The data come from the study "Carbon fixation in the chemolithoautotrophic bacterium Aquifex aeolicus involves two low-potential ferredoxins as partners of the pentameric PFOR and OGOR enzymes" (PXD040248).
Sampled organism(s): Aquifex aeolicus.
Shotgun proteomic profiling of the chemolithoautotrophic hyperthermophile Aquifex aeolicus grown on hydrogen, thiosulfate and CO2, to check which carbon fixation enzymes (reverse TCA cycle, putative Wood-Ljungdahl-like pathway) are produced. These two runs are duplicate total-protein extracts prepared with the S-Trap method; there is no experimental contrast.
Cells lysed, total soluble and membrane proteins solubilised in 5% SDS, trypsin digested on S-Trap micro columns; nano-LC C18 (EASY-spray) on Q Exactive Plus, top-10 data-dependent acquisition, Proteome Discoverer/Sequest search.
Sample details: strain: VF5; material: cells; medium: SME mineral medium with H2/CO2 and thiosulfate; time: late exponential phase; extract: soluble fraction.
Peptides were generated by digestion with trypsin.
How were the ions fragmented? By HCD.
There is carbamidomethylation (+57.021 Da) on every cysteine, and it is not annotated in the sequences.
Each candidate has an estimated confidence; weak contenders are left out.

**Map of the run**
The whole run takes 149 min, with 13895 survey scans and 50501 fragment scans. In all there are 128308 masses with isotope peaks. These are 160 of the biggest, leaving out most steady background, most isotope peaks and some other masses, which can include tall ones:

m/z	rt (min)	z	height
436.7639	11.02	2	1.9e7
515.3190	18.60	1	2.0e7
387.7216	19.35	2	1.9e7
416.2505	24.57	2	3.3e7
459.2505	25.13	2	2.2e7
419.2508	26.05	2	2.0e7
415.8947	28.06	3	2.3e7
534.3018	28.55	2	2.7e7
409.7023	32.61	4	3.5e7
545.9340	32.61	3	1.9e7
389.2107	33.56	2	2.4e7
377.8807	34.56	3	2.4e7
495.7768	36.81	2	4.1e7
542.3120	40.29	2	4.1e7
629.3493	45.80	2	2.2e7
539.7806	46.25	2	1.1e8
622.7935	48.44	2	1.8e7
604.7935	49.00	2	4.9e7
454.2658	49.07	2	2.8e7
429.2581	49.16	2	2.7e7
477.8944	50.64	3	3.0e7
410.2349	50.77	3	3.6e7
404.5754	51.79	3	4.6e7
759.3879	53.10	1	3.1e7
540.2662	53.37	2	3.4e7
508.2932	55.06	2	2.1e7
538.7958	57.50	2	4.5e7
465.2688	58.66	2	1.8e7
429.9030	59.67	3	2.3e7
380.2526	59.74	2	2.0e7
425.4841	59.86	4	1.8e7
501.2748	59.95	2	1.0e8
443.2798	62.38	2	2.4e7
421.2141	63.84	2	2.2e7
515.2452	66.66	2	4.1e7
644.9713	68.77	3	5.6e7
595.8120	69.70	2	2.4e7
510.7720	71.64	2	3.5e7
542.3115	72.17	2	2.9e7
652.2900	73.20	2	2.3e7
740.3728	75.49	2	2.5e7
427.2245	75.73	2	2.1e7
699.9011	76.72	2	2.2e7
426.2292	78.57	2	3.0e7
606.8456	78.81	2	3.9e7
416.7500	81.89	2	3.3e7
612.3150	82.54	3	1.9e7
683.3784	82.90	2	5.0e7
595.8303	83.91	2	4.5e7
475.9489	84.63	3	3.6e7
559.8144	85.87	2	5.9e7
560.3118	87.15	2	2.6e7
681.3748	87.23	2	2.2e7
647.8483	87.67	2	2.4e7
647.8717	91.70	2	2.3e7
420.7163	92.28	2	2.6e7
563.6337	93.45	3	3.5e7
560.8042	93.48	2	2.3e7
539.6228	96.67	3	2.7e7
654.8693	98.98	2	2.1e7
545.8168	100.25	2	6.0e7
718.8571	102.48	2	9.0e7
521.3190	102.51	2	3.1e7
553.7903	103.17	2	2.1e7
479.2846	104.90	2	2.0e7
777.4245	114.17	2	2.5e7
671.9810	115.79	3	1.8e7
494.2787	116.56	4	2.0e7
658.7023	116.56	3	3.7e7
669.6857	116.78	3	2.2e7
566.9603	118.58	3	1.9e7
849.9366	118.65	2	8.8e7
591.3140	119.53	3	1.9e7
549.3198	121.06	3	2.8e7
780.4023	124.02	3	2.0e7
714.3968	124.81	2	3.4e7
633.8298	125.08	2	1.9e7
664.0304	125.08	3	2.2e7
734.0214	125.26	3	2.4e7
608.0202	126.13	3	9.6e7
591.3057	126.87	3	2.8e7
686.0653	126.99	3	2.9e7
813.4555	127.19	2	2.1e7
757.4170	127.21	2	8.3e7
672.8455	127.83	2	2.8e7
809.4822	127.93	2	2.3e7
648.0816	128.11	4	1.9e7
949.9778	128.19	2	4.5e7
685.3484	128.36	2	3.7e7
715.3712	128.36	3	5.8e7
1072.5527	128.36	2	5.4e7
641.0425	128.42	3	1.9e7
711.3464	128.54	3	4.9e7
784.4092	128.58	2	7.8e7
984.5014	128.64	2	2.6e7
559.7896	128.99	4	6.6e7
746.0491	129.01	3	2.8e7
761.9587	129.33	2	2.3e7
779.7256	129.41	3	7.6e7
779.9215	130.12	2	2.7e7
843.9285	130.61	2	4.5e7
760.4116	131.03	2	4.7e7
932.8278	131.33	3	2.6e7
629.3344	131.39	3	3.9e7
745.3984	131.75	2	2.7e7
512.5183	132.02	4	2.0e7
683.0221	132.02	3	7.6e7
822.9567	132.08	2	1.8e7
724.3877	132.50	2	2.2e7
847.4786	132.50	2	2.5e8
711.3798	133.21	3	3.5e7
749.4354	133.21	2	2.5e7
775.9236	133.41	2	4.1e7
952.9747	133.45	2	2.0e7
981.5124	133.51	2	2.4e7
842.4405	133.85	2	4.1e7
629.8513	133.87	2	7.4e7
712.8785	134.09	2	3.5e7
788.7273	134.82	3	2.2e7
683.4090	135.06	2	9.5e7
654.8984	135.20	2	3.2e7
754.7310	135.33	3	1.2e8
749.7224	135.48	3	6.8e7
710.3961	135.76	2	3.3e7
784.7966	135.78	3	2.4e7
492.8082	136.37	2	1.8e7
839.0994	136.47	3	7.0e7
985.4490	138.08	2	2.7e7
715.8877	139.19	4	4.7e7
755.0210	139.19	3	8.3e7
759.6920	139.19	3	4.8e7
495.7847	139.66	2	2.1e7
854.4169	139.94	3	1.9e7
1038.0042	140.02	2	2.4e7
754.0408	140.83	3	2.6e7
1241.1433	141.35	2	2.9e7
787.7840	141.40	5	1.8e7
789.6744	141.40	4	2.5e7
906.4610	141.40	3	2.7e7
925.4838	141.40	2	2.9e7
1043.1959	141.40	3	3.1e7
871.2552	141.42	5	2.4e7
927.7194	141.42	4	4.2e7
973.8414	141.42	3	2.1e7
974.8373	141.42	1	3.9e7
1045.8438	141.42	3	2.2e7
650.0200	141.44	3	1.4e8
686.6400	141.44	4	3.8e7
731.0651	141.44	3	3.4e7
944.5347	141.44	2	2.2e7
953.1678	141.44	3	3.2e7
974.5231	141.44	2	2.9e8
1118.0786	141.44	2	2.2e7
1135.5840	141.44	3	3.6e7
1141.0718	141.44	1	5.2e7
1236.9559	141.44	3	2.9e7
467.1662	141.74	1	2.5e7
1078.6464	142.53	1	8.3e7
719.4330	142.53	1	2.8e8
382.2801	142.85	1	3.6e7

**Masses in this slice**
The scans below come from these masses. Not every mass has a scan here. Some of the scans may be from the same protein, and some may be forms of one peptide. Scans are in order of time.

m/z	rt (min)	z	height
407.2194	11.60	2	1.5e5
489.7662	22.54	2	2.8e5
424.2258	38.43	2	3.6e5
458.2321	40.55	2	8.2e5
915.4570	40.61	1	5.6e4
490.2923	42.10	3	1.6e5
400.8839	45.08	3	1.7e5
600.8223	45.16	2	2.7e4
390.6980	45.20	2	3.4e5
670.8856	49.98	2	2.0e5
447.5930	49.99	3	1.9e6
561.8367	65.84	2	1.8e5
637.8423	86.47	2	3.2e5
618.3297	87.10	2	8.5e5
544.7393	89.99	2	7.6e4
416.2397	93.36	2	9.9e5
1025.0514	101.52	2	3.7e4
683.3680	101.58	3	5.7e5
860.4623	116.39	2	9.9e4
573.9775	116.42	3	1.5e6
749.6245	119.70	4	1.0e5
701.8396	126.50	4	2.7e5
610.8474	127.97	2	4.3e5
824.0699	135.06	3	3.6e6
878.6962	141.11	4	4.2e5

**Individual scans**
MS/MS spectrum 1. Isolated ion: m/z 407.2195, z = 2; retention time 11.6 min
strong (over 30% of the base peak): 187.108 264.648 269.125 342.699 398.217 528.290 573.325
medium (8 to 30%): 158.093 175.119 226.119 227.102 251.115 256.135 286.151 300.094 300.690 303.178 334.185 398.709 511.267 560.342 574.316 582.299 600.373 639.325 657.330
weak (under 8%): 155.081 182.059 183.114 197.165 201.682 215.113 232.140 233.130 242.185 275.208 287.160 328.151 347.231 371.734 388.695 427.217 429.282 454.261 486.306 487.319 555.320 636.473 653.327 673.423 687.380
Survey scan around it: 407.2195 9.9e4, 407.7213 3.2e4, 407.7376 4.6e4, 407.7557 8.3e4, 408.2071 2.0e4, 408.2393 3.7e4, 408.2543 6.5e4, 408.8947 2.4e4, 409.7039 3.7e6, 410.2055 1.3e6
Candidates:
  ERPQAGR, probability 95%
From: Histidine--tRNA ligase (hisS, O66522)
Annotation: 175.12 y1 | 232.14 y2 | 303.18 y3 | 528.29 y5 | 264.65 y5++ | 342.70 y6++ | 286.15 b2 | 511.27 b4 | 256.14 b4++ | 582.30 b5 | 639.33 b6 | 158.09 y1-NH3 | 215.11 y2-NH3 | 334.19 y6-NH3++ | 269.13 b2-NH3 | 398.22 prec-H2O++ | 398.71 prec-NH3++ | 226.12 int. PQ

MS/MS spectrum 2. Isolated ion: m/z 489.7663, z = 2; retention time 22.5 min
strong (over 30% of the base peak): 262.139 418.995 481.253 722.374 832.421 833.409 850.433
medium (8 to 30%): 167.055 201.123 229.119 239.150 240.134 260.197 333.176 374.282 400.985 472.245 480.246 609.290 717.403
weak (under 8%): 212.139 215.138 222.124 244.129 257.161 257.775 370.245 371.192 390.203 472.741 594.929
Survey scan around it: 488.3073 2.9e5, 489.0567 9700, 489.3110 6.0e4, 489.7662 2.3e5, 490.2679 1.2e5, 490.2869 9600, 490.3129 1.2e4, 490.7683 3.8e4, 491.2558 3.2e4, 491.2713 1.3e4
Candidates:
  KQLEFADK, probability 99%
From: Histidine--tRNA ligase (hisS, O66522)
Annotation: 262.14 y2 | 333.18 y3 | 480.25 y4 | 609.29 y5 | 722.37 y6 | 850.43 y7 | 257.16 b2 | 370.25 b3 | 832.42 b7 | 244.13 y2-H2O | 833.41 y7-NH3 | 239.15 b2-H2O | 240.13 b2-NH3 | 481.25 prec-NH3++ | 371.19 int. QLE | 390.20 int. LEF

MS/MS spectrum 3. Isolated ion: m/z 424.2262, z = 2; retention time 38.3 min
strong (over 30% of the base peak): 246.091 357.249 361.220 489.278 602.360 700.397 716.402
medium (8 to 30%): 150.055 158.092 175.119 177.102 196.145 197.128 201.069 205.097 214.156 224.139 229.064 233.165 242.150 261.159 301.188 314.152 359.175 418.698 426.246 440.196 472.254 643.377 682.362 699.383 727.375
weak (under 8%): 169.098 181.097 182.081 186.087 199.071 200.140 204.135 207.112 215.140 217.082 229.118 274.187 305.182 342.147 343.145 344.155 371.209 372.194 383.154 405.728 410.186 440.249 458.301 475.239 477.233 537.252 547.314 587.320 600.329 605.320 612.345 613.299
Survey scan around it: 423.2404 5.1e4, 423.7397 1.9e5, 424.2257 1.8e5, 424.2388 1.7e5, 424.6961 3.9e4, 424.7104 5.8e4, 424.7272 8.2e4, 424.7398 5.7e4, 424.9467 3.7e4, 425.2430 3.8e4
Candidates:
  MNIQSVR, probability 99%
From: Histidine--tRNA ligase (hisS, O66522)
Annotation: 175.12 y1 | 274.19 y2 | 361.22 y3 | 489.28 y4 | 602.36 y5 | 716.40 y6 | 246.09 b2 | 359.18 b3 | 158.09 y1-NH3 | 472.25 y4-NH3 | 699.38 y6-NH3 | 229.06 b2-NH3 | 342.15 b3-NH3

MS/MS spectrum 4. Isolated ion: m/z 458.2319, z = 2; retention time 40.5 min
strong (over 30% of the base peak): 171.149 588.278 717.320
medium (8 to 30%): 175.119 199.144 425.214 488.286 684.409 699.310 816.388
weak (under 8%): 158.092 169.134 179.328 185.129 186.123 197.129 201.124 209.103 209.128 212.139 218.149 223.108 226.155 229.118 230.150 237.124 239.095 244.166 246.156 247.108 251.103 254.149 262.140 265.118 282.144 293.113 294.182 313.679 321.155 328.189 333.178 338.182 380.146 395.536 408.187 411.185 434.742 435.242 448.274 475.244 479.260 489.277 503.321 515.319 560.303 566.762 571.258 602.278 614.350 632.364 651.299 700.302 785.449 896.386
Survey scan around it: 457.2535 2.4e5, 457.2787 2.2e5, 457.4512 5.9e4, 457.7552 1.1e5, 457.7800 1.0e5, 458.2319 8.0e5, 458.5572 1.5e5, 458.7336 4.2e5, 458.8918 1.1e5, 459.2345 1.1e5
Candidates:
  VVEYSYR, probability 99%
From: Histidine--tRNA ligase (hisS, O66522)
Annotation: 175.12 y1 | 338.18 y2 | 425.21 y3 | 588.28 y4 | 717.32 y5 | 816.39 y6 | 199.14 b2 | 328.19 b3 | 158.09 y1-NH3 | 321.16 y2-NH3 | 408.19 y3-NH3 | 699.31 y5-H2O | 171.15 a2 | 201.12 int. VE-CO | 223.11 int. YS-CO | 229.12 int. VE | 251.10 int. YS | 265.12 int. EY-CO | 293.11 int. EY | 380.15 int. EYS

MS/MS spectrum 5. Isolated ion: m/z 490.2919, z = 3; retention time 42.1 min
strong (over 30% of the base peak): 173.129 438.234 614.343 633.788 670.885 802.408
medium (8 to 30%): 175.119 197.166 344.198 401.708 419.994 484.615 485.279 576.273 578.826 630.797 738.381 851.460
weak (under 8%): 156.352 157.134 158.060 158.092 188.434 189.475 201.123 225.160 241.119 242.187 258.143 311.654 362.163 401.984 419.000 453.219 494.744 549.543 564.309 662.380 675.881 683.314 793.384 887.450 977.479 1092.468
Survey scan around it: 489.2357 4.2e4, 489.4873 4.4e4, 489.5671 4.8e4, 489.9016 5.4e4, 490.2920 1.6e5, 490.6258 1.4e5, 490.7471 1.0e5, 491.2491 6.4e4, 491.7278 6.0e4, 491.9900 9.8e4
Candidates:
  KLALRPEGTAGTVR, probability 90%
From: Histidine--tRNA ligase (hisS, O66522)
Annotation: 175.12 y1 | 887.45 y9 | 578.83 y11++ | 614.34 y12++ | 670.89 y13++ | 242.19 b2 | 158.09 y1-NH3 | 485.28 y5-H2O | 225.16 b2-NH3 | 484.62 prec-NH3+++ | 173.13 int. TV-CO | 201.12 int. TV | 258.14 int. GTV

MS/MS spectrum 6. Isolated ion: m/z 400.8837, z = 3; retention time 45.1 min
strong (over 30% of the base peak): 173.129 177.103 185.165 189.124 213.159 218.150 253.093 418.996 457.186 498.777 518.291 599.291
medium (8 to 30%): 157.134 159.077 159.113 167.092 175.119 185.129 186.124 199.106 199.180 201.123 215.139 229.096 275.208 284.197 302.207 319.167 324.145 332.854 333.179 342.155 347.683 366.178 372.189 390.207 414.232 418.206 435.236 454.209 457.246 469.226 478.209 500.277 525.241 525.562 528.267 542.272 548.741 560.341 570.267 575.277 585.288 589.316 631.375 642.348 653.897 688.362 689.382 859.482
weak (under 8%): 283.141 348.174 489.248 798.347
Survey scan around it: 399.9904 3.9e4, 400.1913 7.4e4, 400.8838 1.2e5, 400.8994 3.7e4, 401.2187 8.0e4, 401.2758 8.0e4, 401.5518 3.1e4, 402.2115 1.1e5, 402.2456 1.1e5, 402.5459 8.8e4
Candidates:
  GFHDILGKDAK, probability 99%
From: Histidine--tRNA ligase (hisS, O66522)
Annotation: 218.15 y2 | 333.18 y3 | 167.09 y3++ | 518.29 y5 | 631.38 y6 | 859.48 y8 | 498.78 y9++ | 332.85 y9+++ | 342.16 b3 | 457.19 b4 | 229.10 b4++ | 570.27 b5 | 201.12 y2-NH3 | 500.28 y5-H2O | 324.15 b3-H2O | 177.10 a2 | 542.27 a5 | 284.20 int. ILG | 366.18 int. HDI | 372.19 int. GKDA | 414.23 int. LGKD

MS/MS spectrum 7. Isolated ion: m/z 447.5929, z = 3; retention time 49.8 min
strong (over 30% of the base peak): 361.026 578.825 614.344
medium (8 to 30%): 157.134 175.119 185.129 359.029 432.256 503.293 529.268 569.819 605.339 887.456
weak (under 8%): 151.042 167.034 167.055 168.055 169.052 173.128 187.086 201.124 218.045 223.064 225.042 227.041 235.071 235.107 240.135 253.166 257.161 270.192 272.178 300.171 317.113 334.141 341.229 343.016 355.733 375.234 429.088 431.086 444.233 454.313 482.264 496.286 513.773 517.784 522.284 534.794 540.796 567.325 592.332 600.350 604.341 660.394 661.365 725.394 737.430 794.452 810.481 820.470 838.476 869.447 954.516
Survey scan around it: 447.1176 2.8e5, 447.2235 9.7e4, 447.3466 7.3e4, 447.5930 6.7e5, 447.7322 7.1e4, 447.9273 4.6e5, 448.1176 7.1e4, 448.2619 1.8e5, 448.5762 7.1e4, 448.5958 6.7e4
Relative to scan 5, the neutral mass is about 128.10 Da lighter. The peaks in common include that scan's y1, y9, y11++ and y12++.
Candidates:
  LALRPEGTAGTVR, probability 99%
From: Histidine--tRNA ligase (hisS, O66522)
Annotation: 175.12 y1 | 375.23 y3 | 432.26 y4 | 503.29 y5 | 604.34 y6 | 661.37 y7 | 887.46 y9 | 444.23 y9++ | 522.28 y10++ | 578.83 y11++ | 614.34 y12++ | 185.13 b2 | 454.31 b4 | 737.43 b7 | 838.48 b8 | 257.16 y2-NH3 | 869.45 y9-H2O | 513.77 y10-NH3++ | 569.82 y11-H2O++ | 605.34 y12-H2O++ | 820.47 b8-H2O | 157.13 a2 | 810.48 a8 | 173.13 int. TV-CO | 201.12 int. TV | 270.19 int. LR | 341.23 int. ALR | 496.29 int. LRPE

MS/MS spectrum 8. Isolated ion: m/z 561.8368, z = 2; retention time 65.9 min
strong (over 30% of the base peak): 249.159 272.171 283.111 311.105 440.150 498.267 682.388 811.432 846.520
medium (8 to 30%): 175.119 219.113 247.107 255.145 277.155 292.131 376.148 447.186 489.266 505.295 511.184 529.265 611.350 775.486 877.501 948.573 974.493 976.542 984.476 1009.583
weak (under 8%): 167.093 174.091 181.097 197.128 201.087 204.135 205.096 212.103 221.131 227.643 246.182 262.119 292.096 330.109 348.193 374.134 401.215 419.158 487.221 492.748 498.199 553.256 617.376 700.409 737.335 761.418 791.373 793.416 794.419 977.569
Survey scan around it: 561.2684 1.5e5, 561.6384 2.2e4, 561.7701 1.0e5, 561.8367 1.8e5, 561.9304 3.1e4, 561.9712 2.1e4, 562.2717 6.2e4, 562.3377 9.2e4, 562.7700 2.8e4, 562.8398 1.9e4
Candidates:
  LYALRPYVK, probability 98%
From: Histidine--tRNA ligase (hisS, O66522)
Annotation: 246.18 y2 | 775.49 y6 | 846.52 y7 | 1009.58 y8 | 505.30 y8++ | 277.16 b2 | 348.19 b3 | 617.38 b5 | 877.50 b7 | 489.27 y4-NH3 | 249.16 a2
Another precursor seems to contribute: M(ox)YEAIPEPR [z=2] - 175.12 y1 | 272.17 y2 | 311.11 b2 | 401.22 y3 | 440.15 b3 | 498.27 y4 | 511.18 b4 | 611.35 y5 | 682.39 y6 | 811.43 y7 | 974.49 y8

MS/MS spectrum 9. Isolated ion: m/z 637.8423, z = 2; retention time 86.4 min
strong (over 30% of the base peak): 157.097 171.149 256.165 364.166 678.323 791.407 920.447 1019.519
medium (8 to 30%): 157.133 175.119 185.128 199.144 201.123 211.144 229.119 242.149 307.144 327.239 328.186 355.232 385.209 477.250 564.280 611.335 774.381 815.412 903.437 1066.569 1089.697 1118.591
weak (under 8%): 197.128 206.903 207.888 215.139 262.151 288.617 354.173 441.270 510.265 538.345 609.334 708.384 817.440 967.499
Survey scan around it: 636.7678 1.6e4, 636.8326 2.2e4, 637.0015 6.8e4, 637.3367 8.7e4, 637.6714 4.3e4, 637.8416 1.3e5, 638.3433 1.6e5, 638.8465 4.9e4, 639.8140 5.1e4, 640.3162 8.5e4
Candidates:
  GVVVEINSLGCK, probability 99%
From: Histidine--tRNA ligase (hisS, O66522)
Annotation: 307.14 y2 | 364.17 y3 | 477.25 y4 | 564.28 y5 | 678.32 y6 | 791.41 y7 | 920.45 y8 | 1019.52 y9 | 510.27 y9++ | 1118.59 y10 | 609.33 y11++ | 157.10 b2 | 256.17 b3 | 355.23 b4 | 774.38 y7-NH3 | 327.24 a4 | 171.15 int. VV-CO | 199.14 int. VV | 201.12 int. SL | 229.12 int. VE | 328.19 int. VVE | 441.27 int. VVEI

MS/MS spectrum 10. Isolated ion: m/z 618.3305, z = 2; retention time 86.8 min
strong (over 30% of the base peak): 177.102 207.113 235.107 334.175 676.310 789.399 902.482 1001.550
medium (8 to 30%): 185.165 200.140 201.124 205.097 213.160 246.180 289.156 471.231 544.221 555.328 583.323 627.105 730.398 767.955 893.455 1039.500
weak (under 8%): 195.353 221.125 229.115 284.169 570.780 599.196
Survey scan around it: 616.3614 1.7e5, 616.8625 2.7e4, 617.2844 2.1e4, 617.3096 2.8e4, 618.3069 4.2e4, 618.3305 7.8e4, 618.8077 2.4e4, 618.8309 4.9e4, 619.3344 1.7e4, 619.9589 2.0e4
Candidates:
  YAVIIGEDEVK, probability 99%
From: Histidine--tRNA ligase (hisS, O66522)
Annotation: 246.18 y2 | 676.31 y6 | 789.40 y7 | 902.48 y8 | 1001.55 y9 | 235.11 b2 | 334.18 b3 | 207.11 a2 | 185.17 int. VI-CO | 213.16 int. VI

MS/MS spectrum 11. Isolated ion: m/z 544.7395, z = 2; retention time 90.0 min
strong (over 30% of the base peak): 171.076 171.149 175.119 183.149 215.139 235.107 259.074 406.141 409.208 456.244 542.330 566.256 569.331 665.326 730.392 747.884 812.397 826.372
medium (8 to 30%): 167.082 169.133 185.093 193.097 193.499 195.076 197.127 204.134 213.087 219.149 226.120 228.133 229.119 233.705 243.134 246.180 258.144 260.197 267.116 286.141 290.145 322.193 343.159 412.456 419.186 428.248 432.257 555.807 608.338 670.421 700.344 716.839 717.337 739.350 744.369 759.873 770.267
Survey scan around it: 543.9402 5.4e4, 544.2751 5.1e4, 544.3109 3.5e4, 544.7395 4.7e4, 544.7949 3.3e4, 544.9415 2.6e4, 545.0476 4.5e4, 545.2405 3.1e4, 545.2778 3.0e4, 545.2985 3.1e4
Candidates:
  EM(ox)FVFEDR, probability 99%
From: Histidine--tRNA ligase (hisS, O66522)
Annotation: 175.12 y1 | 290.15 y2 | 419.19 y3 | 566.26 y4 | 665.33 y5 | 812.40 y6 | 213.09 b2-CH4SO | 259.07 b2-H2O | 406.14 b3-H2O

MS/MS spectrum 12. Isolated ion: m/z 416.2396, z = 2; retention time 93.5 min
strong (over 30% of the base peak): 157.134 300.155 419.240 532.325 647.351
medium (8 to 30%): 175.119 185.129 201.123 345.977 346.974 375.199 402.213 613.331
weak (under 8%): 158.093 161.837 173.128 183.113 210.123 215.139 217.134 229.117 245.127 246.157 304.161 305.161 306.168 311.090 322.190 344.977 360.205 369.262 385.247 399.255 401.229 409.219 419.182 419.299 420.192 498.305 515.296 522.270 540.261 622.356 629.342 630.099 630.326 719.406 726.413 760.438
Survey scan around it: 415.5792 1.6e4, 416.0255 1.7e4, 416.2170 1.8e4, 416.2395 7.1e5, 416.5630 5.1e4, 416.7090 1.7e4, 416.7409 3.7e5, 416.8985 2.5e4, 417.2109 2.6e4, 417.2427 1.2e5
Candidates:
  ALDIPFR, probability 99%
From: Histidine--tRNA ligase (hisS, O66522)
Annotation: 175.12 y1 | 322.19 y2 | 419.24 y3 | 532.33 y4 | 647.35 y5 | 760.44 y6 | 185.13 b2 | 300.16 b3 | 158.09 y1-NH3 | 305.16 y2-NH3 | 401.23 y3-H2O | 402.21 y3-NH3 | 515.30 y4-NH3 | 629.34 y5-H2O | 630.33 y5-NH3 | 157.13 a2 | 201.12 int. LD-CO | 217.13 int. PF-CO | 229.12 int. LD | 245.13 int. PF
Another precursor seems to contribute: RLVEDLFAER [z=3] - 304.16 y2 | 369.26 b3 | 375.20 y3 | 498.31 b4 | 522.27 y4 | 613.33 b5 | 726.41 b6

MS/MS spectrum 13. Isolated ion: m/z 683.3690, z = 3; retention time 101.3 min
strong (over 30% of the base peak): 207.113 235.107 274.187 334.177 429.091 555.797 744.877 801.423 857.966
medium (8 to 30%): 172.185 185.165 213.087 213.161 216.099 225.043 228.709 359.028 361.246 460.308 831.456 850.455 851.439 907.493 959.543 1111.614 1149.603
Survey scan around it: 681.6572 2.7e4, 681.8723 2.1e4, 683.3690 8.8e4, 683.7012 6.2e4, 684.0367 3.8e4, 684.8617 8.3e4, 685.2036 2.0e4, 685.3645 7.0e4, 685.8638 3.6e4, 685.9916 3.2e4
Candidates:
  YAVIIGEDEVKNQEVTIK, probability 90%
From: Histidine--tRNA ligase (hisS, O66522)
Annotation: 361.25 y3 | 460.31 y4 | 831.46 y7 | 959.54 y8 | 744.88 y13++ | 801.42 y14++ | 857.97 y15++ | 907.49 y16++ | 235.11 b2 | 334.18 b3 | 207.11 a2 | 185.17 int. VI-CO | 213.16 int. VI

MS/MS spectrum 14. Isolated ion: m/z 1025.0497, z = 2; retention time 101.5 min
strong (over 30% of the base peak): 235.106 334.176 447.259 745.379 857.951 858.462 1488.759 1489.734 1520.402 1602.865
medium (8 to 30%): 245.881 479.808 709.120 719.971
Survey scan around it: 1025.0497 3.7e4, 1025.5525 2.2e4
Candidates:
  YAVIIGEDEVKNQEVTIK with an M+1 precursor, probability 60%
From: Histidine--tRNA ligase (hisS, O66522), if the peptide is right
Annotation: 1488.76 y13 | 857.95 y15++ | 235.11 b2 | 334.18 b3 | 447.26 b4

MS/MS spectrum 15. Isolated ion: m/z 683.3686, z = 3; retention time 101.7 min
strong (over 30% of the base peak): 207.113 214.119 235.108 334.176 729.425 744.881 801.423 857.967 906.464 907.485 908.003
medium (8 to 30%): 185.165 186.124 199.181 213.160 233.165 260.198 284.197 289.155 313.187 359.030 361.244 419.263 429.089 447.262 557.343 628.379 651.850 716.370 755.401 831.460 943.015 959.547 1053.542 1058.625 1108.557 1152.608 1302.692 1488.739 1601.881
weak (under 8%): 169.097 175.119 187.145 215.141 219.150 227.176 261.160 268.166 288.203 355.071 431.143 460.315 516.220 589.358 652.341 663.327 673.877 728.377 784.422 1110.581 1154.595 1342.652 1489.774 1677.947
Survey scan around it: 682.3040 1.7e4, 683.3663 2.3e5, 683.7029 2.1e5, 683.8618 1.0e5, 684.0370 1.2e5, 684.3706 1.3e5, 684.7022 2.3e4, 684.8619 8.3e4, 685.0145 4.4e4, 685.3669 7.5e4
The same precursor as scan 13 and at about the same time. Shared peaks include scan 13's y3, y4, y7, y8, y13++, y14++, y15++ and y16++.
Candidates:
  YAVIIGEDEVKNQEVTIK, probability 99%
From: Histidine--tRNA ligase (hisS, O66522)
Annotation: 260.20 y2 | 361.24 y3 | 460.32 y4 | 589.36 y5 | 831.46 y7 | 959.55 y8 | 1058.63 y9 | 1302.69 y11 | 651.85 y11++ | 716.37 y12++ | 1488.74 y13 | 744.88 y13++ | 801.42 y14++ | 857.97 y15++ | 907.49 y16++ | 943.02 y17++ | 235.11 b2 | 334.18 b3 | 447.26 b4 | 207.11 a2 | 419.26 a4 | 185.17 int. VI-CO | 187.15 int. TI-CO | 199.18 int. II-CO | 213.16 int. VI | 215.14 int. TI | 227.18 int. II | 284.20 int. AVI | 431.14 int. GEDE

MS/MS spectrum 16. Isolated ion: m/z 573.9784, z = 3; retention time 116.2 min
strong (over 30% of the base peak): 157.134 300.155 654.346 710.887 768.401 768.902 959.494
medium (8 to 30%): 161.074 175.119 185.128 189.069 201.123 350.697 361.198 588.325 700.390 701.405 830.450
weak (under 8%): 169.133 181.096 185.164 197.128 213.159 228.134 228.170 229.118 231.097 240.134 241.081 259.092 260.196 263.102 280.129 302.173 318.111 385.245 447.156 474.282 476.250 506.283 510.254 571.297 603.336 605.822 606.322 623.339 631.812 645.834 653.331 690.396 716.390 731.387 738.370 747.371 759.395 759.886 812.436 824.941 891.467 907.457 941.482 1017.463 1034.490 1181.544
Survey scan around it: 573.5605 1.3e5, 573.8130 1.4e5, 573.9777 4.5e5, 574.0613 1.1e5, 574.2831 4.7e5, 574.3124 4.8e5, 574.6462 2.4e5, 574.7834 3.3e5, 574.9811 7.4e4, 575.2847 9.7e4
Against scan 12, this peptide measures about 888.45 Da heavier. Recurring here: that scan's b2, b3 and y1.
Candidates:
  ALDIPFRENYNLVR, probability 99%
From: Histidine--tRNA ligase (hisS, O66522)
Annotation: 175.12 y1 | 907.46 y7 | 605.82 y9++ | 654.35 y10++ | 710.89 y11++ | 768.40 y12++ | 824.94 y13++ | 185.13 b2 | 300.16 b3 | 645.83 y10-NH3++ | 759.40 y12-H2O++ | 759.89 y12-NH3++ | 157.13 a2 | 185.16 int. LV-CO | 201.12 int. LD-CO | 213.16 int. LV | 228.13 int. NL | 229.12 int. LD | 606.32 y9++ isotope | 768.90 y12++ isotope
Another precursor seems to contribute: KVENFEEGTFVLVVPPPPHR [z=4] - 228.17 b2 | 506.28 y4 | 603.34 y5 | 700.39 y6 | 747.37 b6 | 1181.54 b10

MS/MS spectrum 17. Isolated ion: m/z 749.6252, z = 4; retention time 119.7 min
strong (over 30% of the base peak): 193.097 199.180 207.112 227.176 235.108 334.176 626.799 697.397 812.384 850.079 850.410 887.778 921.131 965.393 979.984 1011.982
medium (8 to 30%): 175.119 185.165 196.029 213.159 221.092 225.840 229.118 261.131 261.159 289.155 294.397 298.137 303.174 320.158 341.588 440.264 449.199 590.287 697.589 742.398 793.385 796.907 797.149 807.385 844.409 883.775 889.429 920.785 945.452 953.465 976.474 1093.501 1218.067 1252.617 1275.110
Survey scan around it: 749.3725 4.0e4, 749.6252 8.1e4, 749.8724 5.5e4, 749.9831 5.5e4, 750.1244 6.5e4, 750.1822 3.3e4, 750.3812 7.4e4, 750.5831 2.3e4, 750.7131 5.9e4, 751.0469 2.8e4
Candidates:
  YAVIIGEDEVKNQEVTIKDMETGEQR with an M+1 precursor, probability 90%
From: Histidine--tRNA ligase (hisS, O66522)
Annotation: 175.12 y1 | 303.17 y2 | 590.29 y5 | 965.39 y8 | 1093.50 y9 | 889.43 y15++ | 953.47 y16++ | 793.39 y20+++ | 1218.07 y21++ | 812.38 y21+++ | 850.08 y22+++ | 887.78 y23+++ | 920.79 y24+++ | 235.11 b2 | 334.18 b3 | 207.11 a2 | 850.41 y22+++ isotope

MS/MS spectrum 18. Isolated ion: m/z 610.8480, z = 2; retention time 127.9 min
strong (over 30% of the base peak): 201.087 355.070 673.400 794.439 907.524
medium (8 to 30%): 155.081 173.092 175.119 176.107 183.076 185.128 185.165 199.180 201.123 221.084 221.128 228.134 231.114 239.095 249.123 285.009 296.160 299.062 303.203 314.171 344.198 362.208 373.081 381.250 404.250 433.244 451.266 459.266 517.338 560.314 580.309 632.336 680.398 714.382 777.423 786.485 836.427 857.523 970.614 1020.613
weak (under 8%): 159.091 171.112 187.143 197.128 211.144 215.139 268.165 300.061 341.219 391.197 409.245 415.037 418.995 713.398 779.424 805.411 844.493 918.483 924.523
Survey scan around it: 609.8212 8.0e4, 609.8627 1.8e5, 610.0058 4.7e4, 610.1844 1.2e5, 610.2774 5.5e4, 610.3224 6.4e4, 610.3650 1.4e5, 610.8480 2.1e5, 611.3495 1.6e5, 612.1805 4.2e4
Candidates:
  EALLNYLTGVK, probability 99%
From: Histidine--tRNA ligase (hisS, O66522)
Annotation: 303.20 y3 | 404.25 y4 | 517.34 y5 | 680.40 y6 | 794.44 y7 | 907.52 y8 | 1020.61 y9 | 201.09 b2 | 314.17 b3 | 183.08 b2-H2O | 296.16 b3-H2O | 409.25 b4-H2O | 173.09 a2 | 341.22 int. LLN | 391.20 int. LNY
Another precursor seems to contribute: FTLAILTVQGR [z=2] - 175.12 y1 | 249.12 b2 | 362.21 b3 | 433.24 b4 | 459.27 y4 | 560.31 y5 | 673.40 y6 | 786.49 y7 | 857.52 y8

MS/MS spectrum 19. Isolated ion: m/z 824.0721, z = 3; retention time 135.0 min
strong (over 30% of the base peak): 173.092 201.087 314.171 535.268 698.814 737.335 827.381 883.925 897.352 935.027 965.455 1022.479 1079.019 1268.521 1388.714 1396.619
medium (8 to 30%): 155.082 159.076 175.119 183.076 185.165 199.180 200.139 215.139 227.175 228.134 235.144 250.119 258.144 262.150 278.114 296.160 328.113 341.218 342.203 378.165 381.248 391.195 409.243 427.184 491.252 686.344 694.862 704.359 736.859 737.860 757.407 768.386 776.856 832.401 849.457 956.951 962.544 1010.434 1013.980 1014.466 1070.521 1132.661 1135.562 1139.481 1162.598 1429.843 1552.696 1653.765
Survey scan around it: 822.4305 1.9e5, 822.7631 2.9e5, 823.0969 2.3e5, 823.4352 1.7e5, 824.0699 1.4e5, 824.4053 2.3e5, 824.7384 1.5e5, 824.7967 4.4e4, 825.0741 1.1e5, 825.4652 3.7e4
Relative to scan 18, this peptide measures about 1249.51 Da heavier. The peaks in common include that scan's b2 and b3. Moved by the same mass: that scan's y3 to 1552.70 (y13 here), y4 to 1653.77 (y14 here).
Candidates:
  EALLNYLTGVKEELCSDCISR, probability 99%
From: Histidine--tRNA ligase (hisS, O66522)
Annotation: 175.12 y1 | 262.15 y2 | 535.27 y4 | 897.35 y7 | 1010.43 y8 | 1139.48 y9 | 1268.52 y10 | 1396.62 y11 | 698.81 y11++ | 1552.70 y13 | 776.86 y13++ | 1653.77 y14 | 827.38 y14++ | 883.93 y15++ | 965.46 y16++ | 1022.48 y17++ | 1079.02 y18++ | 1135.56 y19++ | 201.09 b2 | 314.17 b3 | 704.36 b6 | 956.95 y16-NH3++ | 183.08 b2-H2O | 296.16 b3-H2O | 409.24 b4-H2O | 686.34 b6-H2O | 173.09 a2 | 159.08 int. TG | 199.18 int. LL-CO | 200.14 int. LN-CO | 215.14 int. LT | 227.18 int. LL | 228.13 int. LN | 250.12 int. NY-CO | 258.14 int. KE | 278.11 int. NY | 341.22 int. LLN | 391.20 int. LNY

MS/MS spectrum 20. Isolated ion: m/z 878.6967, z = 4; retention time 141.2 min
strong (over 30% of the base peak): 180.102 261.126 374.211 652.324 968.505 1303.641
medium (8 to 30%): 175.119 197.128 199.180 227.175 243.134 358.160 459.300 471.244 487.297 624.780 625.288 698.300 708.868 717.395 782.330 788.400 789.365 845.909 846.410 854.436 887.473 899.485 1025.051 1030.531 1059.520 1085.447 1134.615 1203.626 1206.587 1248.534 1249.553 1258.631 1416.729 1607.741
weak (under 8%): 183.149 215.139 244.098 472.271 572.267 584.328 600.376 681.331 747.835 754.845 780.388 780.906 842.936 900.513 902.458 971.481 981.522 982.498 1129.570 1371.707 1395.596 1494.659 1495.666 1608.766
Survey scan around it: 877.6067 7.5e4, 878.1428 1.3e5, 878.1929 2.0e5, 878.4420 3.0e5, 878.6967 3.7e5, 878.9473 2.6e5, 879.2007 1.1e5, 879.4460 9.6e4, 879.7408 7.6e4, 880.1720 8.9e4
Candidates:
  LM(ox)LLLPDEEEKEEVYFVIPFGDVHEYALR with an M+2 precursor, probability 90%
From: Histidine--tRNA ligase (hisS, O66522)
Annotation: 175.12 y1 | 788.40 y6 | 887.47 y7 | 1059.52 y9 | 1206.59 y10 | 1303.64 y11 | 652.32 y11++ | 1416.73 y12 | 708.87 y12++ | 261.13 b2 | 374.21 b3 | 487.30 b4 | 600.38 b5 | 197.13 b2-CH4SO | 459.30 a4 | 358.16 int. EEV

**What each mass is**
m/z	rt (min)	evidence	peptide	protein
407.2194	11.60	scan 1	ERPQAGR	hisS
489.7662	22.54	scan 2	KQLEFADK	hisS
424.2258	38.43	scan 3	MNIQSVR	hisS
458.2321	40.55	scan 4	VVEYSYR	hisS
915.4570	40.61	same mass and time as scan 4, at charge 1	VVEYSYR	hisS
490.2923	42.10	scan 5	KLALRPEGTAGTVR	hisS
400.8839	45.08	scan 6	GFHDILGKDAK	hisS
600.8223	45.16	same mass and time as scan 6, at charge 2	GFHDILGKDAK	hisS
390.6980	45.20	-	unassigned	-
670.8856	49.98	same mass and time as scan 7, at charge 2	LALRPEGTAGTVR	hisS
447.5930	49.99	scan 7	LALRPEGTAGTVR	hisS
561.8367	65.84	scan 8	LYALRPYVK	hisS
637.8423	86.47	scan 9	GVVVEINSLGCK	hisS
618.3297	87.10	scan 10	YAVIIGEDEVK	hisS
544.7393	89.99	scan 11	EM(ox)FVFEDR	hisS
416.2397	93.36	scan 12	ALDIPFR	hisS
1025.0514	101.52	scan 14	YAVIIGEDEVKNQEVTIK with an M+1 precursor (uncertain)	hisS, if the peptide is right
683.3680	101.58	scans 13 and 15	YAVIIGEDEVKNQEVTIK	hisS
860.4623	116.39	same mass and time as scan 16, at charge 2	ALDIPFRENYNLVR	hisS
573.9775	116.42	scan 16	ALDIPFRENYNLVR	hisS
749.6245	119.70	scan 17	YAVIIGEDEVKNQEVTIKDMETGEQR with an M+1 precursor	hisS
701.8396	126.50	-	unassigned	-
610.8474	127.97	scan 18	EALLNYLTGVK	hisS
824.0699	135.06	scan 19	EALLNYLTGVKEELCSDCISR	hisS
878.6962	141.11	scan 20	LM(ox)LLLPDEEEKEEVYFVIPFGDVHEYALR with an M+2 precursor	hisS

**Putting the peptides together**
- Scans 1, 2, 3, 4, 5, 6, 7, 8, 9, 10, 11, 12, 13, 15, 16, 17, 18, 19 and 20: 18 peptides of Histidine--tRNA ligase (hisS, O66522). These scans cover residues 1-18, 64-71, 75-88, 95-103, 114-120, 158-169, 177-197, 244-257, 308-336, 347-353, 359-366 and 371-396 of its 403 residues. Scan 14 may belong here too.